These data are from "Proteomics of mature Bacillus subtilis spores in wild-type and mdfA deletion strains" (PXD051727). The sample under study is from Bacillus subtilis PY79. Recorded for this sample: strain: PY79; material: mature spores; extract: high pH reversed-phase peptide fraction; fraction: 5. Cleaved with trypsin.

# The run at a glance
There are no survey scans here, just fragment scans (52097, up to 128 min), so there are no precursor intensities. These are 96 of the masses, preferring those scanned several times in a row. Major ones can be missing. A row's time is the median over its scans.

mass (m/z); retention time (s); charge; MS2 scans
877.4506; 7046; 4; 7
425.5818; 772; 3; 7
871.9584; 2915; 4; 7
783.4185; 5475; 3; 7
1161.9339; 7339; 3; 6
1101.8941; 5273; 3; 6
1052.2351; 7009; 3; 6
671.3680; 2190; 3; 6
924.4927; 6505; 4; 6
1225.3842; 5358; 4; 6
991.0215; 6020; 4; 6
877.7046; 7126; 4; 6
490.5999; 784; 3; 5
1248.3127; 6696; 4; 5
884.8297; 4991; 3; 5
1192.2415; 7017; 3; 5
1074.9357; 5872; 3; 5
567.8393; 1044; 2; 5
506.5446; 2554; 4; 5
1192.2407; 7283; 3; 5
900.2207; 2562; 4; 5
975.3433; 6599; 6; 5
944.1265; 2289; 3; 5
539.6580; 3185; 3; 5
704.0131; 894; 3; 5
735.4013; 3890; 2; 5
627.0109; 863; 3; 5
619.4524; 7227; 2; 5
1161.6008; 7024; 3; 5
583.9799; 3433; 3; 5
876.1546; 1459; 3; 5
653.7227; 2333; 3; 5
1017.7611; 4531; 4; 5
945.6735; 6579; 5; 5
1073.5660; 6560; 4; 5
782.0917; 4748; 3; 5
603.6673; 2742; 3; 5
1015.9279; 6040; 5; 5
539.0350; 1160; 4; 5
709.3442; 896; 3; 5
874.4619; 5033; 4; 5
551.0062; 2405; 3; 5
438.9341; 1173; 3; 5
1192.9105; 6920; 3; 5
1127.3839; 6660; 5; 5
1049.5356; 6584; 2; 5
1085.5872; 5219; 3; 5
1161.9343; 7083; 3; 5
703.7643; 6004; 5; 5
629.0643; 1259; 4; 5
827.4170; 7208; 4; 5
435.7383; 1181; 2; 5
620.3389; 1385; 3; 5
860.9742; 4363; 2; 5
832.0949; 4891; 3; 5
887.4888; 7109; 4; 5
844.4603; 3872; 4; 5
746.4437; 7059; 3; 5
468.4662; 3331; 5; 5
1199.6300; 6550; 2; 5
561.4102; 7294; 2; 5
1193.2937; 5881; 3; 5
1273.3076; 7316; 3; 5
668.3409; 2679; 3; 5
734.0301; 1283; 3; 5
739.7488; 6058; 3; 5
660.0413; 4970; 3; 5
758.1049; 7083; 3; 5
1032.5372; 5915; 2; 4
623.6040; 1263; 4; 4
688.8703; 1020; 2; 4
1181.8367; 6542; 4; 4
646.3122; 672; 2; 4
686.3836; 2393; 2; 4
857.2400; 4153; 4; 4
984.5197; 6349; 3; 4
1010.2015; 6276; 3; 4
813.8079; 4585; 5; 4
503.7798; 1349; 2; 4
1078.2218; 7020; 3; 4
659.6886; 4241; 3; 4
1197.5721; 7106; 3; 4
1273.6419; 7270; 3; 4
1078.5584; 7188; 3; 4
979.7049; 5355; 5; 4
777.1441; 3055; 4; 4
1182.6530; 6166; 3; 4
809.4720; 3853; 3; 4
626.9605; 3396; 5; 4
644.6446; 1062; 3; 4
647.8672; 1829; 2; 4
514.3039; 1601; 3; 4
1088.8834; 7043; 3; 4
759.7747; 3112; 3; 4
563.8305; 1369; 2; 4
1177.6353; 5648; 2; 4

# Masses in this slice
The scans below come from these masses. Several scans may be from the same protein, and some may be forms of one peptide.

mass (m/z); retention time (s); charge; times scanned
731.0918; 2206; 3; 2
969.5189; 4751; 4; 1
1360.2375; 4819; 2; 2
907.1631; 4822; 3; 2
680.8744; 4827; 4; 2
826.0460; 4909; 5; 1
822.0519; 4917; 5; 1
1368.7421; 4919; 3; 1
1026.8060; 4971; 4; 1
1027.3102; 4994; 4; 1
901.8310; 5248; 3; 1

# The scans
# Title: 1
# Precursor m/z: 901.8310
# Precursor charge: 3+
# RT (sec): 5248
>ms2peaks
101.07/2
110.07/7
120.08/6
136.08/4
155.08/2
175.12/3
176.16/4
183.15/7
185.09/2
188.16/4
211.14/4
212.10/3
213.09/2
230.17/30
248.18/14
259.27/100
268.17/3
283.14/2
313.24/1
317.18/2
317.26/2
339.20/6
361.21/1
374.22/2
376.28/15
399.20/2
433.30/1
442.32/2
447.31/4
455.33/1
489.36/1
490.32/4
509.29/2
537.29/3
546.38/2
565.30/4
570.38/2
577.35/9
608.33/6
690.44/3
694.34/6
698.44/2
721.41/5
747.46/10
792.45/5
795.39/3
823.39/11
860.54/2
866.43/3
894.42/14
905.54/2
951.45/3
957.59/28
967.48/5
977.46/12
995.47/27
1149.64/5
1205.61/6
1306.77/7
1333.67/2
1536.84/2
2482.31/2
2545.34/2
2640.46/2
Likeliest peptide: [TMT6plex]-MGFEEATPIQAQTIPLGLSNK[TMT6plex]
Estimated probability: 99%
Explained peaks:
  230.17 whole tag
  957.59 y7
  995.47 b7
  376.28 y1
  894.42 b6
  977.46 b7-H2O
  823.39 b5
  747.46 y5
  577.35 y3
  120.08 immonium F
  694.34 b4
  1205.61 b9
  339.20 internal-PIQ
  967.48 a7
  490.32 y2
  565.30 b3
  690.44 y4
  268.17 internal-PLG
  866.43 a6
  795.39 a5
  101.07 immonium Q
  860.54 y6
  1333.67 b10
  905.54 y15++
  361.21 b1
Apparently also in the isolation window: [TMT6plex]-GSYAIALFDNDNRETIFVAK[TMT6plex], 3+, precursor 901.49. Ions: b2 374.22, y2 447.31, b3 537.29, y3 546.38, b4 608.33, b5 721.41, b6 792.45, y9 1306.77

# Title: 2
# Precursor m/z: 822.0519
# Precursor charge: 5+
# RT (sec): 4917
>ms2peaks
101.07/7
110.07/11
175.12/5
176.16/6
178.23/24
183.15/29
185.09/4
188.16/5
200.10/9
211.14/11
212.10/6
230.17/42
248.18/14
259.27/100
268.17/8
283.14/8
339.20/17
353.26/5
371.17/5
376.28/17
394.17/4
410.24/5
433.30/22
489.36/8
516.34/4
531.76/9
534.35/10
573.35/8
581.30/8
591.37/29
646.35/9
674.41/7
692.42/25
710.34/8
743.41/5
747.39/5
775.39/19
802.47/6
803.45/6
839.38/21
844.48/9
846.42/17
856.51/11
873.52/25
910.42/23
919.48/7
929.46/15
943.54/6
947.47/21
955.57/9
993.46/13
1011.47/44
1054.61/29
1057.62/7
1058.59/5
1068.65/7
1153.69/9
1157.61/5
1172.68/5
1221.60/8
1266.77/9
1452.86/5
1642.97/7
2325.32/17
Likeliest peptide: [TMT6plex]-M[Oxidation]GFEEATPIQAQTIPLGLSNK[TMT6plex]DVIGQAQTGTGK[TMT6plex] isolated at M+2
Estimated probability: 75%
Alternative assignments: [TMT6plex]-M[Oxidation]GFEEATPIQAQTIPLGLSN[Deamidated]K[TMT6plex]DVIGQAQTGTGK[TMT6plex] isolated at M+1 5%
The extra dalton could be deamidation or an isotope peak.
Explained peaks, assuming the first:
  1011.47 b7
  230.17 whole tag
  591.37 y4
  692.42 y5
  910.42 b6
  433.30 y2
  839.38 b5
  947.47 b7-CH4SO
  775.39 b5-CH4SO
  339.20 internal-PIQ
  2325.32 y19-NH3
  376.28 y1
  846.42 b6-CH4SO
  993.46 b7-H2O
  534.35 y3
  268.17 internal-PLG
  581.30 b3
  1221.60 b9
  573.35 y4-H2O
  710.34 b4
  101.07 immonium Q
  674.41 y5-H2O
  802.47 y6-H2O
  803.45 y6-NH3
  1058.59 y9-H2O
  410.24 internal-PIQA
  1157.61 b9-CH4SO
  516.34 y3-H2O

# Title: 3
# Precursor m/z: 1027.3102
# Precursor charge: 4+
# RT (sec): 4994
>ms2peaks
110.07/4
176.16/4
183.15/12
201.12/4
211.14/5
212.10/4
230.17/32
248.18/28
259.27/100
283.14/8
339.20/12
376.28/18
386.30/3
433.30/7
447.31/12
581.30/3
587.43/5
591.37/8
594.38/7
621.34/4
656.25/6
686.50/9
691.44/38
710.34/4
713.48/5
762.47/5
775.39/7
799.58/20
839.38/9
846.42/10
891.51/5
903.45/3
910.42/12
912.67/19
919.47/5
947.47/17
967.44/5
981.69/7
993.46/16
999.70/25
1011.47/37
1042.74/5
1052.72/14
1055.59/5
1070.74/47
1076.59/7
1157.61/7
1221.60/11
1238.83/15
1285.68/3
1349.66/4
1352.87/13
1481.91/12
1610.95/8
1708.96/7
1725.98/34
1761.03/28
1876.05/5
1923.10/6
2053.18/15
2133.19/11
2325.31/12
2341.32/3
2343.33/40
Likeliest peptide: [TMT6plex]-M[Oxidation]GFEEATPIQAQTIPLGLSN[Deamidated]K[TMT6plex]DVIGQAQTGTGK[TMT6plex] isolated at M+1
Estimated probability: 85%
Explained peaks:
  2343.33 y19
  1011.47 b7
  230.17 whole tag
  1761.03 y13
  376.28 y1
  947.47 b7-CH4SO
  993.46 b7-H2O
  2325.31 y19-H2O
  339.20 internal-PIQ
  910.42 b6
  2133.19 y17
  1221.60 b9
  846.42 b6-CH4SO
  839.38 b5
  591.37 y4
  1157.61 b9-CH4SO
  1076.59 y9
  433.30 y2
  775.39 b5-CH4SO
  1876.05 y14
  891.51 y7
  1349.66 b10
  710.34 b4
  581.30 b3

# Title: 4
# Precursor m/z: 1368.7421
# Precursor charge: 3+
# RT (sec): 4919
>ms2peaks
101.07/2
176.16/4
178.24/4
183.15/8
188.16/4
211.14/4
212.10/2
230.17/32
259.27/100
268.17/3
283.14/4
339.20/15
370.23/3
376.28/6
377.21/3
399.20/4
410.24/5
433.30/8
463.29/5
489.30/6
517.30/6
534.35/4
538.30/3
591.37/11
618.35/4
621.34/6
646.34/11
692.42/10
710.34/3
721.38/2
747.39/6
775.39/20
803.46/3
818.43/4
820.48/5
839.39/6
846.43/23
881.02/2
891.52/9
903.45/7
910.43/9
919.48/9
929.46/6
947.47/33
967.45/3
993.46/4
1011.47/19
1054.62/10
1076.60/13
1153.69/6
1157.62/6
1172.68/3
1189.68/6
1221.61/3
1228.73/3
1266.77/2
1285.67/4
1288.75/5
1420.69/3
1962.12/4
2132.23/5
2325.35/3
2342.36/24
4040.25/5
Likeliest peptide: [TMT6plex]-M[Oxidation]GFEEATPIQAQTIPLGLSNK[TMT6plex]DVIGQAQTGTGK[TMT6plex]
Estimated probability: 99%
Explained peaks:
  947.47 b7-CH4SO
  230.17 whole tag
  2342.36 y19
  846.43 b6-CH4SO
  775.39 b5-CH4SO
  1011.47 b7
  339.20 internal-PIQ
  1076.60 y9
  591.37 y4
  646.34 b4-CH4SO
  692.42 y5
  910.43 b6
  891.52 y7
  433.30 y2
  376.28 y1
  1189.68 y10
  1157.62 b9-CH4SO
  839.39 b5
  517.30 b3-CH4SO
  410.24 internal-PIQA
  1288.75 y11
  2132.23 y17
  820.48 y6
  1285.67 b10-CH4SO
  1962.12 y15
  534.35 y3
  993.46 b7-H2O
  710.34 b4
  377.21 b1
  538.30 internal-PIQAQ
  1221.61 b9
  370.23 b2-CH4SO
  268.17 internal-PLG
  803.46 y6-NH3
  2325.35 y19-NH3
  881.02 y13++
  101.07 immonium Q

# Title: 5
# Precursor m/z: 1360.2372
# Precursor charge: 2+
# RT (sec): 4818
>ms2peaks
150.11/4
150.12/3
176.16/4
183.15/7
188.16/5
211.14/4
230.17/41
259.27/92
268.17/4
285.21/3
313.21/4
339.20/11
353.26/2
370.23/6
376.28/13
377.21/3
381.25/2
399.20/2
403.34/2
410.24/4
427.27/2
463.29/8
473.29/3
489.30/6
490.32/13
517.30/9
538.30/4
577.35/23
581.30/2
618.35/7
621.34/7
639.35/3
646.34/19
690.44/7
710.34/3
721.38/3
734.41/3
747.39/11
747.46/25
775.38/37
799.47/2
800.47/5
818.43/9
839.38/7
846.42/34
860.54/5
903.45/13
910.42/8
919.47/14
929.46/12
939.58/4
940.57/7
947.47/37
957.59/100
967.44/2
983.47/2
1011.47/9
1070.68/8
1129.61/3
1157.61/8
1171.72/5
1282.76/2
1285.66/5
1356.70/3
Against scan 1, this peptide measures about 15.99 Da heavier. Recurring here: scan 1's y1, y2, y3, y4, y5, y6 and y7. Moved by the same mass: scan 1's b1 to 377.21, b3 to 581.30, b4 to 710.34, b5 to 839.38, b6 to 910.42.
Likeliest peptide: [TMT6plex]-M[Oxidation]GFEEATPIQAQTIPLGLSNK[TMT6plex]
Estimated probability: 99%
Explained peaks:
  957.59 y7
  230.17 whole tag
  947.47 b7-CH4SO
  775.38 b5-CH4SO
  846.42 b6-CH4SO
  747.46 y5
  577.35 y3
  646.34 b4-CH4SO
  376.28 y1
  490.32 y2
  339.20 internal-PIQ
  1011.47 b7
  517.30 b3-CH4SO
  910.42 b6
  1157.61 b9-CH4SO
  1070.68 y8
  940.57 y7-NH3
  839.38 b5
  690.44 y4
  370.23 b2-CH4SO
  1285.66 b10-CH4SO
  860.54 y6
  1171.72 y9
  410.24 internal-PIQA
  538.30 internal-PIQAQ
  939.58 y7-H2O
  268.17 internal-PLG
  710.34 b4
  1356.70 b11-CH4SO
  377.21 b1
  639.35 internal-PIQAQT
  473.29 y2-NH3
  381.25 internal-IPLG
  983.47 a7
  581.30 b3
  1282.76 y10-NH3

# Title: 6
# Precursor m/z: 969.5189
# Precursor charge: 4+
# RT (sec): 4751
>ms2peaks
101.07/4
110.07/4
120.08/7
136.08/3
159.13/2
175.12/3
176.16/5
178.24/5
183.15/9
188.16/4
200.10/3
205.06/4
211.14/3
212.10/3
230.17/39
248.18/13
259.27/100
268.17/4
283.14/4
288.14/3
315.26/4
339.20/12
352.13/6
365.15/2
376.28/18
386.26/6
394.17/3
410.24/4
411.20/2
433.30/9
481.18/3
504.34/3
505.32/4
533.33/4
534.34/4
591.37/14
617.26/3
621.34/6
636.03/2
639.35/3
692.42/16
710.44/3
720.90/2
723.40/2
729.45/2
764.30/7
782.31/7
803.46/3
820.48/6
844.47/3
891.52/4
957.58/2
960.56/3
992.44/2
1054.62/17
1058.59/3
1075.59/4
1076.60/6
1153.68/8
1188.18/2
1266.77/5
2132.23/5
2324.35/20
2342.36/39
Compared with scan 4, the neutral mass is about 229.16 Da lighter. Recurring here: that scan's y3, y4, y5, y6, y7, y9, y17 and y19. Shifted by that mass: that scan's b4 to 481.18, b7 to 782.31, b9 to 992.44.
Likeliest peptide: M[Oxidation]GFEEATPIQAQTIPLGLSNK[TMT6plex]DVIGQAQTGTGK[TMT6plex]
Estimated probability: 90%
Explained peaks:
  230.17 whole tag
  2342.36 y19
  2324.35 y19-H2O
  376.28 y1
  692.42 y5
  591.37 y4
  339.20 internal-PIQ
  433.30 y2
  782.31 b7
  764.30 b7-H2O
  120.08 immonium F
  352.13 b3
  1076.60 y9
  820.48 y6
  2132.23 y17
  534.34 y3
  205.06 b2
  268.17 internal-PLG
  410.24 internal-PIQA
  101.07 immonium Q
  891.52 y7
  803.46 y6-NH3
  1058.59 y9-H2O
  481.18 b4
  639.35 internal-PIQAQT
  288.14 b3-CH4SO
  617.26 b6-CH4SO
  992.44 b9

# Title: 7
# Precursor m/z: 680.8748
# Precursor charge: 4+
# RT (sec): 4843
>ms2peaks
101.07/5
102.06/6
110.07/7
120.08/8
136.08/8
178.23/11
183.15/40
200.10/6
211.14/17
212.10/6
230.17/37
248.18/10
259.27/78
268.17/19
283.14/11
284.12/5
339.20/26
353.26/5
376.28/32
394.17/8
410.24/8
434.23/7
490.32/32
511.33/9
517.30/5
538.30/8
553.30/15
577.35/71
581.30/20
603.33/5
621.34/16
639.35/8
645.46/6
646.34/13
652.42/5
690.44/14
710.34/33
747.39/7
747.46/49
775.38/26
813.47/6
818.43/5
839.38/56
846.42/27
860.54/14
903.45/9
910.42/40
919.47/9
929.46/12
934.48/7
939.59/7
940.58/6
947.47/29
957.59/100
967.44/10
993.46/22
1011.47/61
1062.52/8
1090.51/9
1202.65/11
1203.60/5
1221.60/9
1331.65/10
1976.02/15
Likeliest peptide: [TMT6plex]-M[Oxidation]GFEEATPIQAQTIPLGLSNK[TMT6plex] isolated at M+1
Estimated probability: 95%
Explained peaks:
  957.59 y7
  577.35 y3
  1011.47 b7
  839.38 b5
  747.46 y5
  183.15 internal-PI-CO
  910.42 b6
  230.17 whole tag
  710.34 b4
  490.32 y2
  376.28 y1
  947.47 b7-CH4SO
  846.42 b6-CH4SO
  339.20 internal-PIQ
  775.38 b5-CH4SO
  993.46 b7-H2O
  581.30 b3
  268.17 internal-PLG
  211.14 internal-PI
  553.30 a3
  690.44 y4
  860.54 y6
  646.34 b4-CH4SO
  1331.65 b10-H2O
  1221.60 b9
  1090.51 b8-H2O
  639.35 internal-PIQAQT
  410.24 internal-PIQA
  120.08 immonium F
  434.23 b2
  939.59 y7-H2O
  200.10 internal-QA
  102.06 immonium E
  940.58 y7-NH3
  517.30 b3-CH4SO
  101.07 immonium Q
  1203.60 b9-H2O

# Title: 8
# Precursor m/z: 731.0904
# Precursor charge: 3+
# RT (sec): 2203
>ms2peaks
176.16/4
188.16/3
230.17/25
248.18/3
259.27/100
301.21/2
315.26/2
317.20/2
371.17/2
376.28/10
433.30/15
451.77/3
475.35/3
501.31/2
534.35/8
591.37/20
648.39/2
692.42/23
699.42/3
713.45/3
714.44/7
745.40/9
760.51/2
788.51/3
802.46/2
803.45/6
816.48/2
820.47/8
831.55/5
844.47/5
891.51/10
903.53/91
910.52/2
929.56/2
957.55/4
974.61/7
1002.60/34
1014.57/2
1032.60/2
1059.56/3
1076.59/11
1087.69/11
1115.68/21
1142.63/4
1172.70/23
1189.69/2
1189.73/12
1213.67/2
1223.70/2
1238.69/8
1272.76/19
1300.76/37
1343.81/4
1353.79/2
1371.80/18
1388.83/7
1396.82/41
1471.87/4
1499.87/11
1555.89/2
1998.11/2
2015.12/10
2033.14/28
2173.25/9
Relative to scan 6, this peptide measures about 1683.80 Da lighter. Recurring here: scan 6's y1, y2, y3, y4, y5, y6, y7 and y9.
Likeliest peptide: [TMT6plex]-SNK[TMT6plex]DVIGQAQTGTGK[TMT6plex]
Estimated probability: 99%
Explained peaks:
  903.53 b4
  1300.76 b8
  1002.60 b5
  230.17 whole tag
  1172.70 b7
  692.42 y5
  1115.68 b6
  591.37 y4
  1272.76 a8
  1371.80 b9
  433.30 y2
  1087.69 a6
  1499.87 b10
  1076.59 y9
  891.51 y7
  376.28 y1
  534.35 y3
  820.47 y6
  974.61 a5
  803.45 y6-NH3
  1343.81 a9
  1471.87 a10
  788.51 b3
  1059.56 y9-NH3
  760.51 a3
  802.46 y6-H2O
  1353.79 b9-H2O
  317.20 b1

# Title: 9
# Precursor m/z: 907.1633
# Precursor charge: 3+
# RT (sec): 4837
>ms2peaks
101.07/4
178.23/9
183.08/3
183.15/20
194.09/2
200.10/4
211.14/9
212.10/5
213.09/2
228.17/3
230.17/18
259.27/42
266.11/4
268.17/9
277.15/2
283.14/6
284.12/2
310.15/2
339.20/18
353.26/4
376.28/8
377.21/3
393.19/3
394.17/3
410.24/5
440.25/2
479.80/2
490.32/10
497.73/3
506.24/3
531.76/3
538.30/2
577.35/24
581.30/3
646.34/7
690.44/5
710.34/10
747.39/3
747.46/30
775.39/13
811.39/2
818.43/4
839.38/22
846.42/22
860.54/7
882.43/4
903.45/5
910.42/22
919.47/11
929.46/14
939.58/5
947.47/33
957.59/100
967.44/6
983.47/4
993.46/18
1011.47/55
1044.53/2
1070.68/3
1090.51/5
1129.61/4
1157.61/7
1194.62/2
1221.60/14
The same neutral mass as scan 5, in a different charge state and at about the same time. The peaks in common include that scan's y1, y2, y3, y4, y5, y6, y7 and y8.
Likeliest peptide: [TMT6plex]-M[Oxidation]GFEEATPIQAQTIPLGLSNK[TMT6plex]
Estimated probability: 99%
Explained peaks:
  957.59 y7
  1011.47 b7
  947.47 b7-CH4SO
  747.46 y5
  577.35 y3
  910.42 b6
  839.38 b5
  846.42 b6-CH4SO
  183.15 internal-PI-CO
  230.17 whole tag
  993.46 b7-H2O
  339.20 internal-PIQ
  1221.60 b9
  775.39 b5-CH4SO
  490.32 y2
  710.34 b4
  268.17 internal-PLG
  211.14 internal-PI
  376.28 y1
  1157.61 b9-CH4SO
  860.54 y6
  646.34 b4-CH4SO
  939.58 y7-H2O
  690.44 y4
  1090.51 b8-H2O
  410.24 internal-PIQA
  983.47 a7
  200.10 internal-QA
  101.07 immonium Q
  882.43 a6
  1070.68 y8
  581.30 b3
  377.21 b1
  1044.53 b8-CH4SO
  811.39 a5
  440.25 internal-TPIQ
  538.30 internal-PIQAQ

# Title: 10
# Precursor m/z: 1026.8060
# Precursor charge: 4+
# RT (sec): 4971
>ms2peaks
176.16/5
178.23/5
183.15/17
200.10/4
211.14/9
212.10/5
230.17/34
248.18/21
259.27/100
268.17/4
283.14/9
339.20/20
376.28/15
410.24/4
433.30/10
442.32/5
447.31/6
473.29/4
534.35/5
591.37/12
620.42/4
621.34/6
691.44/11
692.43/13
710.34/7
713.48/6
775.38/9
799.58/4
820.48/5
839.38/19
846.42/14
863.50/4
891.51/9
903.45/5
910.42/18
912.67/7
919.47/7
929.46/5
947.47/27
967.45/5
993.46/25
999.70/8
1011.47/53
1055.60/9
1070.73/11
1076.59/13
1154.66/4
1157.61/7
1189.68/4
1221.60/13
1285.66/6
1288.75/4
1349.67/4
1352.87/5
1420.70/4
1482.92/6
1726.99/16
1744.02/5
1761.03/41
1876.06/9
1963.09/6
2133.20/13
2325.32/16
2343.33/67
The same neutral mass as scan 4, at another charge. The peaks in common include that scan's y2, y3, y4, y6, y7, y9, y10 and y11.
Likeliest peptide: [TMT6plex]-M[Oxidation]GFEEATPIQAQTIPLGLSNK[TMT6plex]DVIGQAQTGTGK[TMT6plex]
Estimated probability: 90%
Explained peaks:
  1011.47 b7
  1761.03 y13
  230.17 whole tag
  947.47 b7-CH4SO
  993.46 b7-H2O
  339.20 internal-PIQ
  839.38 b5
  910.42 b6
  2325.32 y19-NH3
  376.28 y1
  846.42 b6-CH4SO
  1076.59 y9
  1221.60 b9
  591.37 y4
  433.30 y2
  775.38 b5-CH4SO
  891.51 y7
  1157.61 b9-CH4SO
  710.34 b4
  1285.66 b10-CH4SO
  820.48 y6
  534.35 y3
  1189.68 y10
  1349.67 b10
  1420.70 b11
  410.24 internal-PIQA
  1288.75 y11
  268.17 internal-PLG

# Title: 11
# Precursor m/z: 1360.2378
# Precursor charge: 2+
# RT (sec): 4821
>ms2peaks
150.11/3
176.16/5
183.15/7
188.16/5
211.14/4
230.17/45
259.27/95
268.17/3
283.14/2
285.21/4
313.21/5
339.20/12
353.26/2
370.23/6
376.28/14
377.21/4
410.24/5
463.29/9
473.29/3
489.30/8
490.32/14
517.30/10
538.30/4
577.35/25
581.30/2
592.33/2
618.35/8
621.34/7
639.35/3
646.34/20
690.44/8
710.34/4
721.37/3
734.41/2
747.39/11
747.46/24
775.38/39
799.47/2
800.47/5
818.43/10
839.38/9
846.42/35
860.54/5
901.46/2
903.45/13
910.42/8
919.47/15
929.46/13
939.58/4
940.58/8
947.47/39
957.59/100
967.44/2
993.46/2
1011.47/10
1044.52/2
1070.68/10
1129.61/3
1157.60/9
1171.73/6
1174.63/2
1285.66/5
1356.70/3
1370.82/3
The same precursor as scan 5 and at about the same time. Shared peaks include scan 5's y2, y3, y4, y5, y6, y7, y8 and y9.
Likeliest peptide: [TMT6plex]-M[Oxidation]GFEEATPIQAQTIPLGLSNK[TMT6plex]
Estimated probability: 99%
Explained peaks:
  957.59 y7
  230.17 whole tag
  947.47 b7-CH4SO
  775.38 b5-CH4SO
  846.42 b6-CH4SO
  577.35 y3
  747.46 y5
  646.34 b4-CH4SO
  376.28 y1
  490.32 y2
  339.20 internal-PIQ
  1011.47 b7
  517.30 b3-CH4SO
  1070.68 y8
  1157.60 b9-CH4SO
  839.38 b5
  910.42 b6
  940.58 y7-NH3
  690.44 y4
  1171.73 y9
  370.23 b2-CH4SO
  1285.66 b10-CH4SO
  860.54 y6
  410.24 internal-PIQA
  377.21 b1
  710.34 b4
  939.58 y7-H2O
  538.30 internal-PIQAQ
  268.17 internal-PLG
  1370.82 y11
  639.35 internal-PIQAQT
  473.29 y2-NH3
  1356.70 b11-CH4SO
  1044.52 b8-CH4SO
  993.46 b7-H2O
  581.30 b3

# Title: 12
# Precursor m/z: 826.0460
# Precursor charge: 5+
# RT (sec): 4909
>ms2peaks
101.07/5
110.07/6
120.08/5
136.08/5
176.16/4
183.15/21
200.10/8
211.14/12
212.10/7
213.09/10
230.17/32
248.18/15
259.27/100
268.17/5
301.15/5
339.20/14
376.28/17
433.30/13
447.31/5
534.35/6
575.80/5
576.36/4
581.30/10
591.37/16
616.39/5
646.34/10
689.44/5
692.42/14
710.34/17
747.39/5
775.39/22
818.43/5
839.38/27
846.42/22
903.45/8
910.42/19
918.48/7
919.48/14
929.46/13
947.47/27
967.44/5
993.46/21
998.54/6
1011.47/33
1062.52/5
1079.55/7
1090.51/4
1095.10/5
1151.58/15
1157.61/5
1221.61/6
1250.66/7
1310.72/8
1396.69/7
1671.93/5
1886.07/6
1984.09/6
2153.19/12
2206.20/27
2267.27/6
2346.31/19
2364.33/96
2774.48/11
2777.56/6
Against scan 4, the neutral mass is about 21.99 Da heavier. Shared peaks include that scan's b6, b7, b9, y1, y2, y3, y4 and y5. Shifted by that mass: scan 4's y15 to 1984.09, y19 to 2364.33.
Likeliest peptide: [TMT6plex]-M[Oxidation]GFEEATPIQAQTIPLGLSNK[TMT6plex]DVIGQAQTGTGK[TMT6plex] and a sodium ion in place of a proton (+21.982 Da), position not fixed by the fragments
Estimated probability: 90%
Explained peaks:
  2364.33 y19
  1011.47 b7
  230.17 whole tag
  947.47 b7-CH4SO
  839.38 b5
  775.39 b5-CH4SO
  846.42 b6-CH4SO
  993.46 b7-H2O
  910.42 b6
  2346.31 y19-H2O
  710.34 b4
  376.28 y1
  591.37 y4
  339.20 internal-PIQ
  692.42 y5
  433.30 y2
  2774.48 b22-CH4SO
  646.34 b4-CH4SO
  581.30 b3
  2777.56 y23
  1221.61 b9
  534.35 y3
  1984.09 y15
  2267.27 y18
  120.08 immonium F
  1157.61 b9-CH4SO
  101.07 immonium Q
  301.15 internal-AQT
  268.17 internal-PLG
  1090.51 b8-H2O

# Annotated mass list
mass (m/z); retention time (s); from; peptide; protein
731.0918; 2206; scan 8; [TMT6plex]-SNK[TMT6plex]DVIGQAQTGTGK[TMT6plex]; cshA
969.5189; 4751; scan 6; M[Oxidation]GFEEATPIQAQTIPLGLSNK[TMT6plex]DVIGQAQTGTGK[TMT6plex]; cshA
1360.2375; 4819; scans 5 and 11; [TMT6plex]-M[Oxidation]GFEEATPIQAQTIPLGLSNK[TMT6plex]; cshA
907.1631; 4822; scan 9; [TMT6plex]-M[Oxidation]GFEEATPIQAQTIPLGLSNK[TMT6plex]; cshA
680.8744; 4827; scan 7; [TMT6plex]-M[Oxidation]GFEEATPIQAQTIPLGLSNK[TMT6plex] isolated at M+1; cshA
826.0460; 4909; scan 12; [TMT6plex]-M[Oxidation]GFEEATPIQAQTIPLGLSNK[TMT6plex]DVIGQAQTGTGK[TMT6plex] plus a sodium ion in place of a proton (+21.982 Da), site not determined; cshA
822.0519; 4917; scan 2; [TMT6plex]-M[Oxidation]GFEEATPIQAQTIPLGLSNK[TMT6plex]DVIGQAQTGTGK[TMT6plex] isolated at M+2 (uncertain); cshA, if the peptide is right
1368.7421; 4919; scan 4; [TMT6plex]-M[Oxidation]GFEEATPIQAQTIPLGLSNK[TMT6plex]DVIGQAQTGTGK[TMT6plex]; cshA
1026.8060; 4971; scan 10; [TMT6plex]-M[Oxidation]GFEEATPIQAQTIPLGLSNK[TMT6plex]DVIGQAQTGTGK[TMT6plex]; cshA
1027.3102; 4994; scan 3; [TMT6plex]-M[Oxidation]GFEEATPIQAQTIPLGLSN[Deamidated]K[TMT6plex]DVIGQAQTGTGK[TMT6plex] isolated at M+1; cshA
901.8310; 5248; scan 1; [TMT6plex]-MGFEEATPIQAQTIPLGLSNK[TMT6plex]; cshA

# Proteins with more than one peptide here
- Scans 1, 3, 4, 5, 6, 7, 8, 9, 10, 11 and 12: 3 peptides of DEAD-box ATP-dependent RNA helicase CshA (cshA, P96614). These scans cover residues 21-53 of its 494 residues. Scan 2 may belong here too.